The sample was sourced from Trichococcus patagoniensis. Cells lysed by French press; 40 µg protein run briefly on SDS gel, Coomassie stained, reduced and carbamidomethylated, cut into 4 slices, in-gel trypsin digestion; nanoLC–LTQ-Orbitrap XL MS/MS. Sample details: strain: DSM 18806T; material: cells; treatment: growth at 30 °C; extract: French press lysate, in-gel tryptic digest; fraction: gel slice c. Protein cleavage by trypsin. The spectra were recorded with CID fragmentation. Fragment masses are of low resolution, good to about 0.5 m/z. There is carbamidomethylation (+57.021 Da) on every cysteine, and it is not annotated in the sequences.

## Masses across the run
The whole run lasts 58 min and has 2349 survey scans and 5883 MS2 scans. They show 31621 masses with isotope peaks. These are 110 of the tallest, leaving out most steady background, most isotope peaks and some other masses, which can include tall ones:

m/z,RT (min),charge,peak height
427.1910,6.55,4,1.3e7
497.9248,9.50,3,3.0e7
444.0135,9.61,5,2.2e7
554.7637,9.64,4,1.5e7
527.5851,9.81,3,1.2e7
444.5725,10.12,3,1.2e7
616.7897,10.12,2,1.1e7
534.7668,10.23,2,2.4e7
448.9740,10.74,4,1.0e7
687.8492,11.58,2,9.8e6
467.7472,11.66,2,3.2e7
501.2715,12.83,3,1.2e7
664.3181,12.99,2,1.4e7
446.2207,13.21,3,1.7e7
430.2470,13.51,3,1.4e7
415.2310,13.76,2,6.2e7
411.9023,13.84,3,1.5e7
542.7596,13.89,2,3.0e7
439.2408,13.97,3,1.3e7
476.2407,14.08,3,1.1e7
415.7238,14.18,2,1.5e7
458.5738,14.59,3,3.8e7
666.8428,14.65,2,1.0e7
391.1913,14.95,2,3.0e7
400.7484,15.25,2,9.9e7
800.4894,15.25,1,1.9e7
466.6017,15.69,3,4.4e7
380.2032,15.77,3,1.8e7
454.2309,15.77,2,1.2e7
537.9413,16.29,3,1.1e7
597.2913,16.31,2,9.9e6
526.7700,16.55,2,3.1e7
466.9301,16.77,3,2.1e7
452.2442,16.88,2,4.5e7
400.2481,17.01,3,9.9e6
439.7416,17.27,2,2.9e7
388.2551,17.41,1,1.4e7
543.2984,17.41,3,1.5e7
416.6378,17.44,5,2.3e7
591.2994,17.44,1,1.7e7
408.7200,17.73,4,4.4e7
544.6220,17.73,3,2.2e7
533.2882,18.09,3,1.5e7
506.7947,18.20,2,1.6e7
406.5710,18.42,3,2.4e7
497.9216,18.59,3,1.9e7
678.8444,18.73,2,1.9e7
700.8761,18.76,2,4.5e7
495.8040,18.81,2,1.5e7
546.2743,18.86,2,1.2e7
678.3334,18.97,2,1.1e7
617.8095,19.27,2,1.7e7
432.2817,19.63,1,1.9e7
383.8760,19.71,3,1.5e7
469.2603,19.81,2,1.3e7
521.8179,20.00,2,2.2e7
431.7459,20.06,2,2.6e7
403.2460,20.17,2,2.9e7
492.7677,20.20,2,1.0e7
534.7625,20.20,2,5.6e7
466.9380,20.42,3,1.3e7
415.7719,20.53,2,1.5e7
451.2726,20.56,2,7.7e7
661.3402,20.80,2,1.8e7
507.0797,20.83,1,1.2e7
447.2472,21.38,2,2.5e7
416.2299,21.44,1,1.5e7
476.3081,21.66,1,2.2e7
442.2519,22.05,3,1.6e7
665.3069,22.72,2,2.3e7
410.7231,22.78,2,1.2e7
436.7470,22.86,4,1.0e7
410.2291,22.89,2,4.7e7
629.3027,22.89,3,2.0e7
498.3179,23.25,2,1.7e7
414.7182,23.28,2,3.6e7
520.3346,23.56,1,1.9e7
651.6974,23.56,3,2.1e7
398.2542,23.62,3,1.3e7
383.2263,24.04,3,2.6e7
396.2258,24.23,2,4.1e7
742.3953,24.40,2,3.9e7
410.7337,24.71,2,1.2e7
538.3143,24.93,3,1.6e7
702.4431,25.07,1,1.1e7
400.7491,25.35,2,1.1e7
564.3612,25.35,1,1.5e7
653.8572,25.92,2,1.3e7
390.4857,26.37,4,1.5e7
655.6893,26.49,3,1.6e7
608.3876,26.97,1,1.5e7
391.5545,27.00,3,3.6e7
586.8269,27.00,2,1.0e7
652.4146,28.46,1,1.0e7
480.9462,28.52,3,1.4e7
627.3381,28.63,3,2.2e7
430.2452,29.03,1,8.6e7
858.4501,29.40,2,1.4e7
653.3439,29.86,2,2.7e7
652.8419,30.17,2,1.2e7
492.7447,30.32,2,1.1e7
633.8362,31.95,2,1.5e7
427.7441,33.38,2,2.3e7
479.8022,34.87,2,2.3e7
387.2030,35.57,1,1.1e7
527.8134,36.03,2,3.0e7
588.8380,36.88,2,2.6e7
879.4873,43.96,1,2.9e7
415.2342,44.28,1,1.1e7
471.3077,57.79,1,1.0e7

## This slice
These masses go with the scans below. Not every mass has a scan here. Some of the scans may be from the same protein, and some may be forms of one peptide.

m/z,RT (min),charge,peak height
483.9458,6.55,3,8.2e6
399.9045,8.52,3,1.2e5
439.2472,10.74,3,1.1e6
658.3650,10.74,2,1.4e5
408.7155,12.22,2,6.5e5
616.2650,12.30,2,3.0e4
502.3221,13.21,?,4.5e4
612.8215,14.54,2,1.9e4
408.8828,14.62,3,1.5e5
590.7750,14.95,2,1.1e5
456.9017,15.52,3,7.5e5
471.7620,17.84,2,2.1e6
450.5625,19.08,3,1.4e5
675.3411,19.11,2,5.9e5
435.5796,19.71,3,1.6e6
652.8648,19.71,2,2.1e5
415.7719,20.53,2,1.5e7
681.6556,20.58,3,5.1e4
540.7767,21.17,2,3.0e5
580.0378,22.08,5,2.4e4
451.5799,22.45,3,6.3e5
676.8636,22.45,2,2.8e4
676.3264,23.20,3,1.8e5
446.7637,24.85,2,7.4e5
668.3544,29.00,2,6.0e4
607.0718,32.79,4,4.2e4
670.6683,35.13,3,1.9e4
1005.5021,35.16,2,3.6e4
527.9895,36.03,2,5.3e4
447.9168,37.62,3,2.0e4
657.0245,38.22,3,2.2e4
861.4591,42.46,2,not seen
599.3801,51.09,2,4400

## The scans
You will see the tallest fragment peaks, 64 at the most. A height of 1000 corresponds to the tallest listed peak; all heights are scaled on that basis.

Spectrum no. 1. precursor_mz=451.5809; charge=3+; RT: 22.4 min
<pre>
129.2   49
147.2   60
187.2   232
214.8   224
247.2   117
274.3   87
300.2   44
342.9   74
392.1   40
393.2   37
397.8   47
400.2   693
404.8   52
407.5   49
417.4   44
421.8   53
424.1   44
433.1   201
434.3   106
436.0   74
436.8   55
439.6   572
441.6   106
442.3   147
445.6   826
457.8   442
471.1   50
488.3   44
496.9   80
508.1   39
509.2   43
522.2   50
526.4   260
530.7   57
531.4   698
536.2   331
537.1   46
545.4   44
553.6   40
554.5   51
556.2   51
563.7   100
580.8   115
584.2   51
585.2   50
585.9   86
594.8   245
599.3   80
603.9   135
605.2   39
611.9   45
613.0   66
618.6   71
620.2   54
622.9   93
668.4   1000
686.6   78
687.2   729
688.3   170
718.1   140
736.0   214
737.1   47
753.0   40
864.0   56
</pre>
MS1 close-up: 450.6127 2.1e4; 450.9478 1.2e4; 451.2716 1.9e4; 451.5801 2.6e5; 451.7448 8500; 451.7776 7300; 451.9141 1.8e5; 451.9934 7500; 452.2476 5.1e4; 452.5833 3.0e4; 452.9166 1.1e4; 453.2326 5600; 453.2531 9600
First choice: QYFDSIKQPVK (prob. 0.99)
Source protein: ATP phosphoribosyltransferase (hisG, A0A2T5IDA8)
Annotated peaks: 445.6 -> precursor-H2O+++, 531.4 -> y9++, 400.2 -> y7++, 457.8 -> y8++, 536.2 -> b4-H2O, 594.8 -> b10-H2O++, 603.9 -> b10++ or y10-H2O++, 441.6 -> b7++, 599.3 -> y5, 613.0 -> y10++, 147.2 -> y1

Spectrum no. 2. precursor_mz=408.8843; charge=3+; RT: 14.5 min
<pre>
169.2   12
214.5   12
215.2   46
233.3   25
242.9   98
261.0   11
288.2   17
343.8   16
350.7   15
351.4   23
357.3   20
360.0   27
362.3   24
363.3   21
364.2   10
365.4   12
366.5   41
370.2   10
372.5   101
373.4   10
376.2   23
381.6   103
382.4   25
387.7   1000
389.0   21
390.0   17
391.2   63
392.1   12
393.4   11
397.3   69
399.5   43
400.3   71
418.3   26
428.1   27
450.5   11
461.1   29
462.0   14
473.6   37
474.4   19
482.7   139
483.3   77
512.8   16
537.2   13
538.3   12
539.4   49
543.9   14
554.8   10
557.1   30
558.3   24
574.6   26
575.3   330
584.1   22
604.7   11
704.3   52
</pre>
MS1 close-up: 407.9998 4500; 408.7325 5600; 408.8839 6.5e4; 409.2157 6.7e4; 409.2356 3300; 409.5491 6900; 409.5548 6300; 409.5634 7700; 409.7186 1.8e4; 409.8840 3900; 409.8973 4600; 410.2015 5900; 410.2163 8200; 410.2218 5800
First choice: M[Oxidation]IEM[Oxidation]LNVSKK (prob. 0.99)
Source protein: Cell division ATP-binding protein FtsE (ftsE, A0A2T5IMJ0)
Annotated peaks: 575.3 -> y5, 482.7 -> y8++, 242.9 -> b2-H2O, 539.4 -> y9++, 418.3 -> y7++

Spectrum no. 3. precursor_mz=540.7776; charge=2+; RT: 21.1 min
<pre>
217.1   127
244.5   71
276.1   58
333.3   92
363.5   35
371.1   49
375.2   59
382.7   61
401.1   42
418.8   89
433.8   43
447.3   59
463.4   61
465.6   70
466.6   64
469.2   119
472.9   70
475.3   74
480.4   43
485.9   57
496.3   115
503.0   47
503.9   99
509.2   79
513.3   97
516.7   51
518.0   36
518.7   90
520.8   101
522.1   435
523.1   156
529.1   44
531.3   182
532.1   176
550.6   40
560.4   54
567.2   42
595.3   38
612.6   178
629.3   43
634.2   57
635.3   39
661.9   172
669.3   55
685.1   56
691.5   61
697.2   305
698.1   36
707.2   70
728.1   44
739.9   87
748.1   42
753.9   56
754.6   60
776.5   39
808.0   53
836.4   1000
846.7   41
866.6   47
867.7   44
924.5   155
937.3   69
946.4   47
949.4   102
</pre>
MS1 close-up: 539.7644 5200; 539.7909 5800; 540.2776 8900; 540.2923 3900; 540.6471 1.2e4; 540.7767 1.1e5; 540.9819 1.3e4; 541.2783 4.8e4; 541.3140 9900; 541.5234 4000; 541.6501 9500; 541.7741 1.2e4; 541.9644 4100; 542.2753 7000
First choice: MIEM[Oxidation]LNVSK (prob. 0.99)
Source protein: Cell division ATP-binding protein FtsE (ftsE, A0A2T5IMJ0)
Annotated peaks: 836.4 -> y7, 217.1 -> a2, 949.4 -> y8, 333.3 -> y3, 418.8 -> y7++, 707.2 -> y6, 634.2 -> b5, 503.0 -> b4-H2O

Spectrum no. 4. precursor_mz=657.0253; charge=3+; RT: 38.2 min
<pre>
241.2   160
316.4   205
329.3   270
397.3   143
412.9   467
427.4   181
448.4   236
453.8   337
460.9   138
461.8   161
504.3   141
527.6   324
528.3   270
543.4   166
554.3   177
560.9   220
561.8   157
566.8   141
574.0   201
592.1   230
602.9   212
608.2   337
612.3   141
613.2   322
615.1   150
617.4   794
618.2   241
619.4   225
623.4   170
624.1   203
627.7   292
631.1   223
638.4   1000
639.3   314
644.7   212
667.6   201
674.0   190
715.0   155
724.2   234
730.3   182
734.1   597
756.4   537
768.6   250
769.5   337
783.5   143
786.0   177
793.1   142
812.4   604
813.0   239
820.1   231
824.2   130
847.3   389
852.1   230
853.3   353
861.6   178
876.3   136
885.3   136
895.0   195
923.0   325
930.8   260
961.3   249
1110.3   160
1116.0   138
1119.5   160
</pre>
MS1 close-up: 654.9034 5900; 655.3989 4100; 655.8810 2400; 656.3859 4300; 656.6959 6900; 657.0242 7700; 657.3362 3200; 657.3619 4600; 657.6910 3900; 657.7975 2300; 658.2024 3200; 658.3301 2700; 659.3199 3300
First choice: ANNIPVIAITNIGDNTTAR as its M+1 isotope (prob. 0.45); else ANNIPVIAITN[Deamidated]IGDNTTAR (prob. 0.15)
Source protein: RpiR family transcriptional regulator (C8U37_1174, A0A2T5IF07), if the peptide is right
Annotated peaks under the best match: 617.4 -> b12++, 734.1 -> y7, 412.9 -> b4, 847.3 -> y8, 453.8 -> b9++, 961.3 -> y9, 592.1 -> b6-NH3, 624.1 -> y12++, 793.1 -> b8, 504.3 -> b10++

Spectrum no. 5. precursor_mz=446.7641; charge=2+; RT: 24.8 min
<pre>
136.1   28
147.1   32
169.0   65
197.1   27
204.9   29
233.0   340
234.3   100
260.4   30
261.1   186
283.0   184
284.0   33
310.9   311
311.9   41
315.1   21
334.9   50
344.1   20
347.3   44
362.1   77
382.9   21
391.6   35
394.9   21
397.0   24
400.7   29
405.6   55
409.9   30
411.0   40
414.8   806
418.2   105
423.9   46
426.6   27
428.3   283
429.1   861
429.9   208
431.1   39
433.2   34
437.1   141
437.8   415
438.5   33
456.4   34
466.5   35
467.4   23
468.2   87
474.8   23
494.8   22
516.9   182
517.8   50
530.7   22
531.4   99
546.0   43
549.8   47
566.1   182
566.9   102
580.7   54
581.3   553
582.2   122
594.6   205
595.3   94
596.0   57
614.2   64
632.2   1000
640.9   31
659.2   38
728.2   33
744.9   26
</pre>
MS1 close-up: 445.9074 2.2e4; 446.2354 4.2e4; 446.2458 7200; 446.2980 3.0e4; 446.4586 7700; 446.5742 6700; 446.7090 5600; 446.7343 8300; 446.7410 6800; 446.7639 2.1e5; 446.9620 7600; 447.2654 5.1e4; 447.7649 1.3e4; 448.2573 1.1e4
First choice: M[Oxidation]ITIALSK (prob. 0.98)
Source protein: ATP phosphoribosyltransferase (hisG, A0A2T5IDA8)
Annotated peaks: 632.2 -> y6, 437.8 -> precursor-H2O++, 233.0 -> a2, 261.1 -> b2, 418.2 -> y4, 234.3 -> y2, 531.4 -> y5, 362.1 -> b3, 347.3 -> y3, 147.1 -> y1, 344.1 -> b3-H2O

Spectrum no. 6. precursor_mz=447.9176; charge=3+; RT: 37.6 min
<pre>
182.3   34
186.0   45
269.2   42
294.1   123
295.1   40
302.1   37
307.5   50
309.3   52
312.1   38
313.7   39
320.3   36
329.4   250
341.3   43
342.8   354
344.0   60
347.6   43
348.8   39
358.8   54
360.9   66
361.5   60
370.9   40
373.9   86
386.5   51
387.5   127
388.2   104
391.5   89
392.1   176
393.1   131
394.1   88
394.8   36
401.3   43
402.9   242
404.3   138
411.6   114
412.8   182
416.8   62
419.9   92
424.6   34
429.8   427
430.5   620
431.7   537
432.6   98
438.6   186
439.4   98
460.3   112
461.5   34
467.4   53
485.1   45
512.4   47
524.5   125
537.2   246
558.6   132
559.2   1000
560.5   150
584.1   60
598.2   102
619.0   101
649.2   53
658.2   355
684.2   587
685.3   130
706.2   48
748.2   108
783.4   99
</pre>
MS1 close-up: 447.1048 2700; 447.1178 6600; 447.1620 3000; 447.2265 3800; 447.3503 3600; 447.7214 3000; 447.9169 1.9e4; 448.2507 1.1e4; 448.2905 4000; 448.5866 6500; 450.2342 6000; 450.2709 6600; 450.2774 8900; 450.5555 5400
First choice: RFVGVVFQDFK (prob. 0.99)
Source protein: Cell division ATP-binding protein FtsE (ftsE, A0A2T5IMJ0)
Annotated peaks: 559.2 -> b5, 684.2 -> y5, 658.2 -> b6, 342.8 -> y5++, 537.2 -> y4, 392.1 -> y6++ or y3-NH3, 685.3 -> y5 isotope, 294.1 -> y2, 460.3 -> b4, 598.2 -> b10++, 783.4 -> y6

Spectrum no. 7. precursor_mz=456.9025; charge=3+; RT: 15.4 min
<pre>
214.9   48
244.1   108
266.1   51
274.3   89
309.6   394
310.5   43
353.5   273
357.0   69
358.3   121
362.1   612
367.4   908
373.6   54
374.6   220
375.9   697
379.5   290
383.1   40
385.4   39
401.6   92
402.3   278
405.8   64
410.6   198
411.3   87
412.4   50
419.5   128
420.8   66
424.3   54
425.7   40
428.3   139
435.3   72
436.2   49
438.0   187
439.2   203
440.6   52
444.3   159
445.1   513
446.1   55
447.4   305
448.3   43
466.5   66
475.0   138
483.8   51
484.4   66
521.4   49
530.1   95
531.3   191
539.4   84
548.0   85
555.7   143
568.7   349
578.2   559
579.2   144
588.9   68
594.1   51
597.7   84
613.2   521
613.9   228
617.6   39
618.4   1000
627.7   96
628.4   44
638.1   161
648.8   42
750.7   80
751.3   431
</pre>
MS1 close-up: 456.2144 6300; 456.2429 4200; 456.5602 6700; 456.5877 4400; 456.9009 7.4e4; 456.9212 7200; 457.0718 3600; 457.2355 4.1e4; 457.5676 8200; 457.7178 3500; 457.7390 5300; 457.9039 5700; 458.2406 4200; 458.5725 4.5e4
First choice: TLHDNGLSEQVR (prob. 0.99)
Source protein: ATP phosphoribosyltransferase (hisG, A0A2T5IDA8)
Annotated peaks: 618.4 -> y5, 375.9 -> b7++, 578.2 -> y10++, 751.3 -> b7, 309.6 -> y5++, 402.3 -> y3, 439.2 -> a4, 531.3 -> y4, 638.1 -> b6, 419.5 -> b8++, 274.3 -> y2, 539.4 -> b10-H2O++, 597.7 -> b11++, 484.4 -> b9++

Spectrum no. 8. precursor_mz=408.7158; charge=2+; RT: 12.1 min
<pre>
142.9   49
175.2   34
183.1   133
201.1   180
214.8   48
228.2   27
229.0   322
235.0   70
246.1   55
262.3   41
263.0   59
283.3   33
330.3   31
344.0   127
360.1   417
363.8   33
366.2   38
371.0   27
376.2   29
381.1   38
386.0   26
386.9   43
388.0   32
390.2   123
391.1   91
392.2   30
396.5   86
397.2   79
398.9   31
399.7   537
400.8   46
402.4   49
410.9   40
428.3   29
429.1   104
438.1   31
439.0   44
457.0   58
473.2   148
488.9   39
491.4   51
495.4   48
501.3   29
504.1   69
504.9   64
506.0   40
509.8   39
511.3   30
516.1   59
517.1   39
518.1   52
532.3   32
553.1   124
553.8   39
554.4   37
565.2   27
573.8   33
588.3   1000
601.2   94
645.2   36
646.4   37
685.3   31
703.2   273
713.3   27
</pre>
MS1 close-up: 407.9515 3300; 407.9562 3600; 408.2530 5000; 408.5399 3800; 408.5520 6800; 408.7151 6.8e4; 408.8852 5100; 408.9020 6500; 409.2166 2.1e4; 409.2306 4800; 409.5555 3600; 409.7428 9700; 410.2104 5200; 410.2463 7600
First choice: LDDINAR (prob. 0.99)
Source protein: ATP phosphoribosyltransferase (hisG, A0A2T5IDA8)
Annotated peaks: 588.3 -> y5, 399.7 -> precursor-H2O++, 360.1 -> y3, 229.0 -> b2, 703.2 -> y6, 201.1 -> a2, 473.2 -> y4, 344.0 -> b3, 553.1 -> b5-H2O, 429.1 -> a4, 457.0 -> b4, 246.1 -> y2, 439.0 -> b4-H2O, 685.3 -> y6-H2O

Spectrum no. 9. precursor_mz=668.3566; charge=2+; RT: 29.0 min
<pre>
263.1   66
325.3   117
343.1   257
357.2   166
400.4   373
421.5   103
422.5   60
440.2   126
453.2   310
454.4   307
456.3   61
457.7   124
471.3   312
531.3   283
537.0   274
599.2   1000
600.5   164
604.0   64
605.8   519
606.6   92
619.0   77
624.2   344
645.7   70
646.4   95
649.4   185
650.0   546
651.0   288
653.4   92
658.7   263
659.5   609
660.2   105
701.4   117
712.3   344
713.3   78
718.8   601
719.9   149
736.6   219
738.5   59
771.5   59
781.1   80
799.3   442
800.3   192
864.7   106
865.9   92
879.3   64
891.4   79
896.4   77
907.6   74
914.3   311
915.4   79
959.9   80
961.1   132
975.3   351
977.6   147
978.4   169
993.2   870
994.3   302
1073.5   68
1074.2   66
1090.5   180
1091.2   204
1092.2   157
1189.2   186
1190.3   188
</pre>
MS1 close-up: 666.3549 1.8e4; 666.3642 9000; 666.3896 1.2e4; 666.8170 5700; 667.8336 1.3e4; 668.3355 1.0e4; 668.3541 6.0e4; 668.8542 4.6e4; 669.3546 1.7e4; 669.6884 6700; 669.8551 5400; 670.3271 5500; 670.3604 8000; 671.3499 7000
Relative to scan 1, this peptide measures about 17.02 Da lighter. Shared peaks include that scan's y5, y7++, y8++ and y9++.
First choice: [Gln->pyro-Glu]-QYFDSIKQPVK (prob. 0.99)
Source protein: ATP phosphoribosyltransferase (hisG, A0A2T5IDA8)
Annotated peaks: 599.2 -> y5, 993.2 -> b8, 659.5 -> precursor-H2O++, 799.3 -> y7, 400.4 -> y7++, 975.3 -> b8-H2O, 712.3 -> y6, 624.2 -> b5, 471.3 -> y4, 914.3 -> y8, 453.2 -> y4-H2O, 994.3 -> b8 isotope, 531.3 -> y9++, 537.0 -> b4, 343.1 -> y3, 800.3 -> y7 isotope, 1090.5 -> b9, 457.7 -> y8++, 915.4 -> y8 isotope, 713.3 -> y6 isotope, 896.4 -> y8-H2O, 1073.5 -> b9-NH3

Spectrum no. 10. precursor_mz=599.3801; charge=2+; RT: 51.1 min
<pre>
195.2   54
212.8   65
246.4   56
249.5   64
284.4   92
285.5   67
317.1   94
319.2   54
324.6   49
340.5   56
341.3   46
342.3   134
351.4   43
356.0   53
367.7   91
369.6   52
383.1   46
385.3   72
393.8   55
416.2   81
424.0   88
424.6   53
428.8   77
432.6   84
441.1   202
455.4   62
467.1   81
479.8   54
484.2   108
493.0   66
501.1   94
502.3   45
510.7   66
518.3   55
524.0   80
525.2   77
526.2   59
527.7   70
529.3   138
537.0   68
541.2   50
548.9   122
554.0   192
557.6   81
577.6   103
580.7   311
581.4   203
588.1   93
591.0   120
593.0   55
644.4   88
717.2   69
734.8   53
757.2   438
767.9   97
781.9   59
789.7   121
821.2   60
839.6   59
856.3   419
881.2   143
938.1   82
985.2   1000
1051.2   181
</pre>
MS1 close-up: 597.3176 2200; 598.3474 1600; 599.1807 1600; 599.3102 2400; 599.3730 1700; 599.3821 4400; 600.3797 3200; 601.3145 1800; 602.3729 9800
First choice: VLEVLDLVGLK (prob. 0.99)
Source protein: Cell division ATP-binding protein FtsE (ftsE, A0A2T5IMJ0)
Annotated peaks: 985.2 -> y9, 757.2 -> y7, 856.3 -> y8, 441.1 -> b4, 554.0 -> b5, 1051.2 -> b10, 881.2 -> b8, 529.3 -> y5, 591.0 -> precursor-NH3++, 484.2 -> y9-H2O++, 317.1 -> y3, 938.1 -> b9, 416.2 -> y4, 493.0 -> y9++, 212.8 -> b2

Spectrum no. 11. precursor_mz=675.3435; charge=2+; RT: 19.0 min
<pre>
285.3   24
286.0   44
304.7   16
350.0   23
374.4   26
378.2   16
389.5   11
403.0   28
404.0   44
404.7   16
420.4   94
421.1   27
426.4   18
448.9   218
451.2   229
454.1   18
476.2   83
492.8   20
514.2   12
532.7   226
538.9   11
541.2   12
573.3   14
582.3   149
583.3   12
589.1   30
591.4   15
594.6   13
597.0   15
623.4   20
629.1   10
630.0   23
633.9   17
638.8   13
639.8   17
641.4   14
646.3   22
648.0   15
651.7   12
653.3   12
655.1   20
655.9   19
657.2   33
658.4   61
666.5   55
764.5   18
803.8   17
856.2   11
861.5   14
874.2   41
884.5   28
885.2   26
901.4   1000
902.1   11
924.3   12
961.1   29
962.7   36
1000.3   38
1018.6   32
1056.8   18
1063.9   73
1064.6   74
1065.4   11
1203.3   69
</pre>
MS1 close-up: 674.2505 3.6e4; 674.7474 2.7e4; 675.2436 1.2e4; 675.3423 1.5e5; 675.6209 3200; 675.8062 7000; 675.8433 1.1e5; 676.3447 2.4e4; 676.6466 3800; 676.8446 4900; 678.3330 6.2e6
First choice: ADVYPQSLSGGQK (prob. 0.99)
Source protein: Amino acid ABC transporter ATP-binding protein (PAAT family) (C8U37_11458, A0A2T5IHL4)
Annotated peaks: 901.4 -> y9, 451.2 -> y9++, 532.7 -> y10++, 448.9 -> b4, 582.3 -> y11++, 476.2 -> y5, 1203.3 -> b12, 286.0 -> b3, 874.2 -> b8, 1000.3 -> b10-H2O, 657.2 -> b6-NH3, 589.1 -> y6, 961.1 -> b9

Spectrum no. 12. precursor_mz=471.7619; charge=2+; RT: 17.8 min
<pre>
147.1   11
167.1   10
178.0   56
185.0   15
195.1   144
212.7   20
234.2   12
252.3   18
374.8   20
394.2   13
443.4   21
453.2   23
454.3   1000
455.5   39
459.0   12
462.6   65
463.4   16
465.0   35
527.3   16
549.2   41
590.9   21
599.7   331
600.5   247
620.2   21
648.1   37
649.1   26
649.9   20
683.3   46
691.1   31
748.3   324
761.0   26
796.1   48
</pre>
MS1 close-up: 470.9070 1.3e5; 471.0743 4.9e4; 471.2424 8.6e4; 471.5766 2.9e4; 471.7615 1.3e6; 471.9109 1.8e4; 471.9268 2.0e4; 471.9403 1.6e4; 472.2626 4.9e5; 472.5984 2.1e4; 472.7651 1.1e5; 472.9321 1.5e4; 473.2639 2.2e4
First choice: GHGFQGVIK (prob. 0.99)
Source protein: Large ribosomal subunit protein uL3 (rplC, A0A2T5IPA3)
Annotated peaks: 748.3 -> y7, 195.1 -> b2, 462.6 -> precursor-H2O++, 178.0 -> b2-NH3, 683.3 -> b7, 443.4 -> y8++, 374.8 -> y7++

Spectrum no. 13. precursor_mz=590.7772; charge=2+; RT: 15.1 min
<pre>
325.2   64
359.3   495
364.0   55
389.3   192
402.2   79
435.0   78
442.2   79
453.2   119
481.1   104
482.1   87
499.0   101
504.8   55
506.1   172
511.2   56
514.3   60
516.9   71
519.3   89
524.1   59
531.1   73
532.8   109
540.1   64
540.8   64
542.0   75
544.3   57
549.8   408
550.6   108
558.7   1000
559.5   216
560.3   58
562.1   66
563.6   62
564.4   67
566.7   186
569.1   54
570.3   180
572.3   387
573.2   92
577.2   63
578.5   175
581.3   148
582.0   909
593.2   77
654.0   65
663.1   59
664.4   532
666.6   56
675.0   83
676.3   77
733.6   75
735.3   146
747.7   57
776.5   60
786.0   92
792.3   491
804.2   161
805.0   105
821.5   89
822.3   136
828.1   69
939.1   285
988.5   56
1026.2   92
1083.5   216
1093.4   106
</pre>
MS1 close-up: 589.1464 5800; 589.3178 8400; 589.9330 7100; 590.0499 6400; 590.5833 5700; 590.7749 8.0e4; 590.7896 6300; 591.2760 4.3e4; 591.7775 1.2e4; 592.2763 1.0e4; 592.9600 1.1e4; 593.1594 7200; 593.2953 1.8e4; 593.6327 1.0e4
First choice: PGSM[Oxidation]GAASFPSR (prob. 0.99)
Source protein: Large ribosomal subunit protein uL3 (rplC, A0A2T5IPA3)
Annotated peaks: 582.0 -> precursor-H2O++, 664.4 -> y6, 359.3 -> y3, 792.3 -> y8, 939.1 -> y9, 1083.5 -> y11, 389.3 -> b4, 570.3 -> b7-H2O, 506.1 -> y4, 804.2 -> b9-H2O, 735.3 -> y7, 822.3 -> b9, 1026.2 -> y10, 593.2 -> y5

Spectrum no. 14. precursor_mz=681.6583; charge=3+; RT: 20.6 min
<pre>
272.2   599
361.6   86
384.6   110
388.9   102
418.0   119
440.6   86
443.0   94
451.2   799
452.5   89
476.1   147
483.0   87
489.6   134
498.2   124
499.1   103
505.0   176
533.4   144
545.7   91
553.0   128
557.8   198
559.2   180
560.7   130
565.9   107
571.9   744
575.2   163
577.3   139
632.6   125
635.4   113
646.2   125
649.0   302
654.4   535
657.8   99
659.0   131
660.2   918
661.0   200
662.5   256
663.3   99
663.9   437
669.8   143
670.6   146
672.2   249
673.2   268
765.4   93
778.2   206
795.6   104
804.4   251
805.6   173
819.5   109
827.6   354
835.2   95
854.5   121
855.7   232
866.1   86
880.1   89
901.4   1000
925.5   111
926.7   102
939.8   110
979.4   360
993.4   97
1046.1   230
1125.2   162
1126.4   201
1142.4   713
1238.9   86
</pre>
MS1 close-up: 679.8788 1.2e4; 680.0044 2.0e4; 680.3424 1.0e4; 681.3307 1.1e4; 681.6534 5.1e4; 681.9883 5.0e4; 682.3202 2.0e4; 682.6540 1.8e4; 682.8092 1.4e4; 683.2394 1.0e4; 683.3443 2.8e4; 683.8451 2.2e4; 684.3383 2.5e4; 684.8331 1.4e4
Against scan 11, the neutral mass is about 693.28 Da heavier. Recurring here: that scan's y5, y9 and y9++. Shifted by that mass: that scan's b3 to 979.4 (b9 here), b4 to 1142.4 (b10 here).
First choice: MGM[Oxidation]TEKADVYPQSLSGGQK (prob. 0.55); else M[Oxidation]GMTEKADVYPQSLSGGQK (prob. 0.40)
Source protein: Amino acid ABC transporter ATP-binding protein (PAAT family) (C8U37_11458, A0A2T5IHL4)
Annotated peaks under the best match: 901.4 -> y9, 451.2 -> y9++, 571.9 -> b10++, 1142.4 -> b10, 979.4 -> b9, 827.6 -> b15++, 804.4 -> y8, 476.1 -> y5, 854.5 -> y16++, 765.4 -> b7, 440.6 -> b8++

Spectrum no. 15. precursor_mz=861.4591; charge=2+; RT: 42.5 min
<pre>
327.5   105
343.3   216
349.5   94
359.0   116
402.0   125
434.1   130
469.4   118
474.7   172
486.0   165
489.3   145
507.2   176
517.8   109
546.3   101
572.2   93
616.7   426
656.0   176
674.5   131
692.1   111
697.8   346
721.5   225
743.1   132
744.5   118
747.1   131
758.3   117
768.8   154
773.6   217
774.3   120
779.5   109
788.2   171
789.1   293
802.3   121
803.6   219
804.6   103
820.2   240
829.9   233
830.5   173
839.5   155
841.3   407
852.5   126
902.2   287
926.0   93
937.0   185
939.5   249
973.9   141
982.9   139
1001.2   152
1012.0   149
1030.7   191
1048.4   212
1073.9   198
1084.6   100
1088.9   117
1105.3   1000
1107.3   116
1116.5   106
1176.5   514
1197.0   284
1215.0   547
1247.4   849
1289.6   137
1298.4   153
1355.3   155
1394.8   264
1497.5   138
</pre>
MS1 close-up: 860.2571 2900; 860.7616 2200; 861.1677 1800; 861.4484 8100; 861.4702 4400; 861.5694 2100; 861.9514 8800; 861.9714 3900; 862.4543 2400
First choice: VDIFAAGDIVDVTGTTK (prob. 0.99)
Source protein: Large ribosomal subunit protein uL3 (rplC, A0A2T5IPA3)
Annotated peaks: 1105.3 -> y11, 1247.4 -> y13, 1176.5 -> y12, 697.8 -> y14++, 789.1 -> b8, 902.2 -> b9, 1394.8 -> y14, 820.2 -> y8, 1048.4 -> y10, 507.2 -> y5, 1298.4 -> b13-H2O, 1001.2 -> b10, 852.5 -> precursor-H2O++, 802.3 -> y8-H2O, 1116.5 -> b11, 546.3 -> b5

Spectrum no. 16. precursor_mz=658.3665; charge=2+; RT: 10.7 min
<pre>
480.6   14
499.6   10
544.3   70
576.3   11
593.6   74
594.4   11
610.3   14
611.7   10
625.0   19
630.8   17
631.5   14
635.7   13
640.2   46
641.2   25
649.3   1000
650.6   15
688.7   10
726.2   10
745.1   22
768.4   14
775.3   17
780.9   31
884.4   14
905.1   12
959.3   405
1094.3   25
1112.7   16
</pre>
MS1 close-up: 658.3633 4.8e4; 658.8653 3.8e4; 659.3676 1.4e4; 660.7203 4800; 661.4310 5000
First choice: EVKPSSGTVQVGK (prob. 0.99)
Source protein: Cell division ATP-binding protein FtsE (ftsE, A0A2T5IMJ0)
Annotated peaks: 649.3 -> precursor-H2O++, 959.3 -> y10, 544.3 -> y11++

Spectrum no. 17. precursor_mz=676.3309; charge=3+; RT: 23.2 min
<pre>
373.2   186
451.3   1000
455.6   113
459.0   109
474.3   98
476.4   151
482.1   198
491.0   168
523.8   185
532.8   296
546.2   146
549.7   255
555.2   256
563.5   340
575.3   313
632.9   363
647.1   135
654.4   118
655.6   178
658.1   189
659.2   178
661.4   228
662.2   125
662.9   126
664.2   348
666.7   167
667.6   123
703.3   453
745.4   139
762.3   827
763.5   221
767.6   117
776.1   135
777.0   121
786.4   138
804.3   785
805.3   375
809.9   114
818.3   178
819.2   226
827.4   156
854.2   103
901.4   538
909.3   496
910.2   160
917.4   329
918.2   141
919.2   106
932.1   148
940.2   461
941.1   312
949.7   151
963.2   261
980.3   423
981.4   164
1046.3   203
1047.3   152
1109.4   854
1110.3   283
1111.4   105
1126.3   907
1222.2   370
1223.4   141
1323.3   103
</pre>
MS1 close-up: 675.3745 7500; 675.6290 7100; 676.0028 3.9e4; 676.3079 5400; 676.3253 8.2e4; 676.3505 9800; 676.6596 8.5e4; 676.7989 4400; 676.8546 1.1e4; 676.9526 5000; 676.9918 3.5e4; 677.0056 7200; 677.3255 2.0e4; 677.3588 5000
Compared with scan 11, the neutral mass is about 677.30 Da heavier. Shared peaks include scan 11's y9, y9++ and y10++. Shifted by that mass: that scan's b3 to 963.2 (b9 here), b4 to 1126.3 (b10 here).
First choice: MGMTEKADVYPQSLSGGQK (prob. 0.90)
Source protein: Amino acid ABC transporter ATP-binding protein (PAAT family) (C8U37_11458, A0A2T5IHL4)
Annotated peaks: 451.3 -> y9++, 1126.3 -> b10, 804.3 -> y8, 901.4 -> y9, 805.3 -> y8 isotope, 632.9 -> y18+++, 563.5 -> b10++, 532.8 -> y10++, 963.2 -> b9, 482.1 -> b9++, 776.1 -> b14++, 854.2 -> y16++

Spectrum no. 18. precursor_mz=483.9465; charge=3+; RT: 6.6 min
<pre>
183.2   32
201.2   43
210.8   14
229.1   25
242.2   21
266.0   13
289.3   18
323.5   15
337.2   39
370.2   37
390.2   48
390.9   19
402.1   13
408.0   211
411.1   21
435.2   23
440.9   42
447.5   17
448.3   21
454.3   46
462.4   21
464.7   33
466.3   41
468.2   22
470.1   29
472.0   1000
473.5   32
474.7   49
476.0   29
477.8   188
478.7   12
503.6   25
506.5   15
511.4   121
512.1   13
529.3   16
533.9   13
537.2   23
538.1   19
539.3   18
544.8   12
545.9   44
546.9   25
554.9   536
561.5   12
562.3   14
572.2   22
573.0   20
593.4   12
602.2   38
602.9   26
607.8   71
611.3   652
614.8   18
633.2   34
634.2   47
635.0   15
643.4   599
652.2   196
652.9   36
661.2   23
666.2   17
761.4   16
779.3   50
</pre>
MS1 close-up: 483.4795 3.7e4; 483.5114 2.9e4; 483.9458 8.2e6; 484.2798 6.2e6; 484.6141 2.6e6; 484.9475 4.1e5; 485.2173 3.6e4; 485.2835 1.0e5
First choice: EVLSNKPAKGHAAK (prob. 0.99)
Source protein: Large ribosomal subunit protein uL3 (rplC, A0A2T5IPA3)
Annotated peaks: 611.3 -> y6, 643.4 -> b13-H2O++ or a6, 554.9 -> y11++, 408.0 -> y12+++, 652.2 -> b13++ or y13-H2O++, 477.8 -> precursor-H2O+++, 511.4 -> y10++, 779.3 -> y8, 390.2 -> y8++, 454.3 -> y9++, 466.3 -> y5-NH3, 229.1 -> b2

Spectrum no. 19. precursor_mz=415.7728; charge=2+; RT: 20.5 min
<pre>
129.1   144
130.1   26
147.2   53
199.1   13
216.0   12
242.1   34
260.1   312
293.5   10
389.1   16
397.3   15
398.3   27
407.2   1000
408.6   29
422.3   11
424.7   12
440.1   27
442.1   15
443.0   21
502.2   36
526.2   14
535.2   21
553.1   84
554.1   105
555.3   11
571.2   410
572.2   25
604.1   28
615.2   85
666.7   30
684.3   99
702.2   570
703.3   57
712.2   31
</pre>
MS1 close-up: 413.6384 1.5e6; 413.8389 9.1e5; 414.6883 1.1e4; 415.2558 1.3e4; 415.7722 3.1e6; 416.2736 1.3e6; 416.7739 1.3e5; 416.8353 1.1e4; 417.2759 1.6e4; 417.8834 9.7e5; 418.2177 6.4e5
First choice: KSLIEIK (prob. 0.99)
Source protein: Large ribosomal subunit protein uL3 (rplC, A0A2T5IPA3)
Annotated peaks: 702.2 -> y6, 571.2 -> b5, 260.1 -> y2, 129.1 -> y1-H2O, 554.1 -> b5-NH3, 684.3 -> b6, 615.2 -> y5, 553.1 -> b5-H2O, 703.3 -> y6 isotope, 147.2 -> y1, 502.2 -> y4, 242.1 -> y2-H2O, 572.2 -> b5 isotope, 389.1 -> y3, 216.0 -> b2, 555.3 -> b5-NH3 isotope

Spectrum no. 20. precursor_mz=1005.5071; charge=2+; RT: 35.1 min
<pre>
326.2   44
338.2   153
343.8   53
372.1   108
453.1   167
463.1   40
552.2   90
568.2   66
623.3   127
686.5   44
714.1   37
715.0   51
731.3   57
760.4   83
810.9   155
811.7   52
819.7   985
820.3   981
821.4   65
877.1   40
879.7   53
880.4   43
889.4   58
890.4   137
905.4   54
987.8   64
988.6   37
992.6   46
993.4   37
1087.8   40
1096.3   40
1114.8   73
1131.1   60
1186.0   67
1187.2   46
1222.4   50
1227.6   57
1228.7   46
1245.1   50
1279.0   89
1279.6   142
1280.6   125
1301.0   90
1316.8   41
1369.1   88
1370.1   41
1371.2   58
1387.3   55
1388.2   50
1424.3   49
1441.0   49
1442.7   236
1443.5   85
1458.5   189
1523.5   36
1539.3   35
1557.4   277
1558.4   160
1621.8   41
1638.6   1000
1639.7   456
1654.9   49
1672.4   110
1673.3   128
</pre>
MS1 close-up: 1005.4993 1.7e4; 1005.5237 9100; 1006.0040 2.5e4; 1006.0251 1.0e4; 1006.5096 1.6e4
First choice: SNGIPVYGTELNAAAVDYR (prob. 0.99)
Source protein: TrmH family RNA methyltransferase (C8U37_109137, A0A2T5IKM4)
Annotated peaks: 1638.6 -> y15, 819.7 -> y15++, 1639.7 -> y15 isotope, 1442.7 -> y13, 1458.5 -> b15, 453.1 -> y3, 810.9 -> y15-H2O++, 338.2 -> y2, 1279.6 -> y12, 623.3 -> y5, 1280.6 -> y12 isotope, 372.1 -> b4, 552.2 -> y4, 1443.5 -> y13 isotope, 760.4 -> a8, 568.2 -> b6, 889.4 -> b9, 731.3 -> b7, 1227.6 -> b12-H2O, 1222.4 -> y11, 1654.9 -> b17-H2O, 1228.7 -> b12-H2O isotope, 992.6 -> y9, 1316.8 -> b13, 1621.8 -> y15-NH3

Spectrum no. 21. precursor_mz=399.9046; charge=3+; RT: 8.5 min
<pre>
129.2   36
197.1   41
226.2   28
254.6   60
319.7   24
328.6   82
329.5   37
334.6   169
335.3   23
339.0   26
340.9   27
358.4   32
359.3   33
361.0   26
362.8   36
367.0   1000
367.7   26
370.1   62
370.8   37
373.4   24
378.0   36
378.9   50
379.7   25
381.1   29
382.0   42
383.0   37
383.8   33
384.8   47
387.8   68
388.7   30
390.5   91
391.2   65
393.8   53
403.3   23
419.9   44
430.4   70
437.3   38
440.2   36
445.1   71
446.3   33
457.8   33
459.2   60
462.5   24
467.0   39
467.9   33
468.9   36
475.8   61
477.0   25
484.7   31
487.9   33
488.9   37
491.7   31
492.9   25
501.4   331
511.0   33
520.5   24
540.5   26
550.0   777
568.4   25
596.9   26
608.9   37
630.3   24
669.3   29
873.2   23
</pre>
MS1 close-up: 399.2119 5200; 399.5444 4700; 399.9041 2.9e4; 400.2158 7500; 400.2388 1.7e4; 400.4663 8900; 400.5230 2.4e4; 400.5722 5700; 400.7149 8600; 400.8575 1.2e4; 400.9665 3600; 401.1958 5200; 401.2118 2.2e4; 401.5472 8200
First choice: VPKDKAEAIAR (prob. 0.99)
Source protein: Amino acid ABC transporter ATP-binding protein (PAAT family) (C8U37_11458, A0A2T5IHL4)
Annotated peaks: 367.0 -> y10+++, 550.0 -> y10++, 501.4 -> y9++, 334.6 -> y9+++, 328.6 -> y9-H2O+++, 430.4 -> y4, 197.1 -> b2, 440.2 -> b4, 359.3 -> y3, 568.4 -> b5, 630.3 -> y6

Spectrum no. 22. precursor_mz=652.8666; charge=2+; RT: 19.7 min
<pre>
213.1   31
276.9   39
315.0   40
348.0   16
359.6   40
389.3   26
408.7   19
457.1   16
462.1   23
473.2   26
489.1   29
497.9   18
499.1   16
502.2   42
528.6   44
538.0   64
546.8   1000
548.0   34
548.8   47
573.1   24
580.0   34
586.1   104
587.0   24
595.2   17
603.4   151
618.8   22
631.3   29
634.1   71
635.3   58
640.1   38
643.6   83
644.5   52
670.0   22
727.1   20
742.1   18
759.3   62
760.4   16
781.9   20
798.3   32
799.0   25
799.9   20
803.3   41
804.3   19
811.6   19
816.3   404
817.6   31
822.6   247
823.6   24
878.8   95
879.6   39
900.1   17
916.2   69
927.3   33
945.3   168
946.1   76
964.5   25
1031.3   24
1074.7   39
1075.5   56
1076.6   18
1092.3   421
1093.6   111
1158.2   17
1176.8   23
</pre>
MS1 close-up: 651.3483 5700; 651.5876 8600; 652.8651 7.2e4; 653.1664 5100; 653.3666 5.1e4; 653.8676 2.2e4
First choice: VIFEGQEINKK (prob. 0.99)
Source protein: Amino acid ABC transporter ATP-binding protein (PAAT family) (C8U37_11458, A0A2T5IHL4)
Annotated peaks: 546.8 -> y9++, 1092.3 -> y9, 816.3 -> y7, 945.3 -> y8, 603.4 -> y10++, 643.6 -> precursor-H2O++, 759.3 -> y6, 1075.5 -> y9-NH3, 502.2 -> y4, 803.3 -> b7, 927.3 -> y8-H2O, 798.3 -> y7-H2O, 213.1 -> b2, 489.1 -> b4, 631.3 -> y5, 473.2 -> y8++, 804.3 -> b7 isotope, 1076.6 -> y9-NH3 isotope, 760.4 -> y6 isotope

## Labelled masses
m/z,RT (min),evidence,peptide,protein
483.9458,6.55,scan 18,EVLSNKPAKGHAAK,rplC
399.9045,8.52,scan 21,VPKDKAEAIAR,Amino acid ABC transporter ATP-binding protein (PAAT family) (A0A2T5IHL4)
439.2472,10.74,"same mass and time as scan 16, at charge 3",EVKPSSGTVQVGK,ftsE
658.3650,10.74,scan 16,EVKPSSGTVQVGK,ftsE
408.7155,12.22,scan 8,LDDINAR,hisG
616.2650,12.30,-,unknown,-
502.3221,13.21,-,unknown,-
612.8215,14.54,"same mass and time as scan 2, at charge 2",M[Oxidation]IEM[Oxidation]LNVSKK,ftsE
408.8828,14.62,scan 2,M[Oxidation]IEM[Oxidation]LNVSKK,ftsE
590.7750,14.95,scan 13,PGSM[Oxidation]GAASFPSR,rplC
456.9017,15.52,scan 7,TLHDNGLSEQVR,hisG
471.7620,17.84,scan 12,GHGFQGVIK,rplC
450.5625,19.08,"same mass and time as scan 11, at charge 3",ADVYPQSLSGGQK,Amino acid ABC transporter ATP-binding protein (PAAT family) (A0A2T5IHL4)
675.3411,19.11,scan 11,ADVYPQSLSGGQK,Amino acid ABC transporter ATP-binding protein (PAAT family) (A0A2T5IHL4)
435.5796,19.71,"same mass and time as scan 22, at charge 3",VIFEGQEINKK,Amino acid ABC transporter ATP-binding protein (PAAT family) (A0A2T5IHL4)
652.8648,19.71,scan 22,VIFEGQEINKK,Amino acid ABC transporter ATP-binding protein (PAAT family) (A0A2T5IHL4)
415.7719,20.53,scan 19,KSLIEIK,rplC
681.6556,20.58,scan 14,MGM[Oxidation]TEKADVYPQSLSGGQK (site uncertain),Amino acid ABC transporter ATP-binding protein (PAAT family) (A0A2T5IHL4)
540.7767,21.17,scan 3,MIEM[Oxidation]LNVSK,ftsE
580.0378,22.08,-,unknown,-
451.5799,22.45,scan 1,QYFDSIKQPVK,hisG
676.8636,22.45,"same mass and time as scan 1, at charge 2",QYFDSIKQPVK,hisG
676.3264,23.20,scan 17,MGMTEKADVYPQSLSGGQK,Amino acid ABC transporter ATP-binding protein (PAAT family) (A0A2T5IHL4)
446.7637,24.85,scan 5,M[Oxidation]ITIALSK,hisG
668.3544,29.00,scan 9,[Gln->pyro-Glu]-QYFDSIKQPVK,hisG
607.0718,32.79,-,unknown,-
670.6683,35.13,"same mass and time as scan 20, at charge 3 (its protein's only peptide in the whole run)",SNGIPVYGTELNAAAVDYR,TrmH family RNA methyltransferase (A0A2T5IKM4) (rests on one peptide)
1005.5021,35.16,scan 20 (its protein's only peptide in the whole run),SNGIPVYGTELNAAAVDYR,TrmH family RNA methyltransferase (A0A2T5IKM4) (rests on one peptide)
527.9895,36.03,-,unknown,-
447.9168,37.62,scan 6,RFVGVVFQDFK,ftsE
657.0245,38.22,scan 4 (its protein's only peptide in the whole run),ANNIPVIAITNIGDNTTAR as its M+1 isotope (only a guess),"RpiR family transcriptional regulator (A0A2T5IF07), if the peptide is right (rests on one peptide)"
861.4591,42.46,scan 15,VDIFAAGDIVDVTGTTK,rplC
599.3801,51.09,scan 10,VLEVLDLVGLK,ftsE

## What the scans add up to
- Scans 1, 5, 7, 8 and 9: 4 peptides of ATP phosphoribosyltransferase (hisG, A0A2T5IDA8). These scans cover residues 1-8, 118-128 and 157-175 of its 205 residues.
- Scans 2, 3, 6, 10 and 16: 5 peptides of Cell division ATP-binding protein FtsE (ftsE, A0A2T5IMJ0). These scans cover residues 1-10, 51-63, 79-89 and 118-128 of its 228 residues.
- Scans 11, 14, 17, 21 and 22: 4 peptides of Amino acid ABC transporter ATP-binding protein (PAAT family) (C8U37_11458, A0A2T5IHL4). These scans cover residues 58-68, 108-118 and 124-142 of its 240 residues.
- Scans 12, 13, 15, 18 and 19: 5 peptides of Large ribosomal subunit protein uL3 (rplC, A0A2T5IPA3). These scans cover residues 58-71, 99-124, 143-154 and 198-204 of its 212 residues.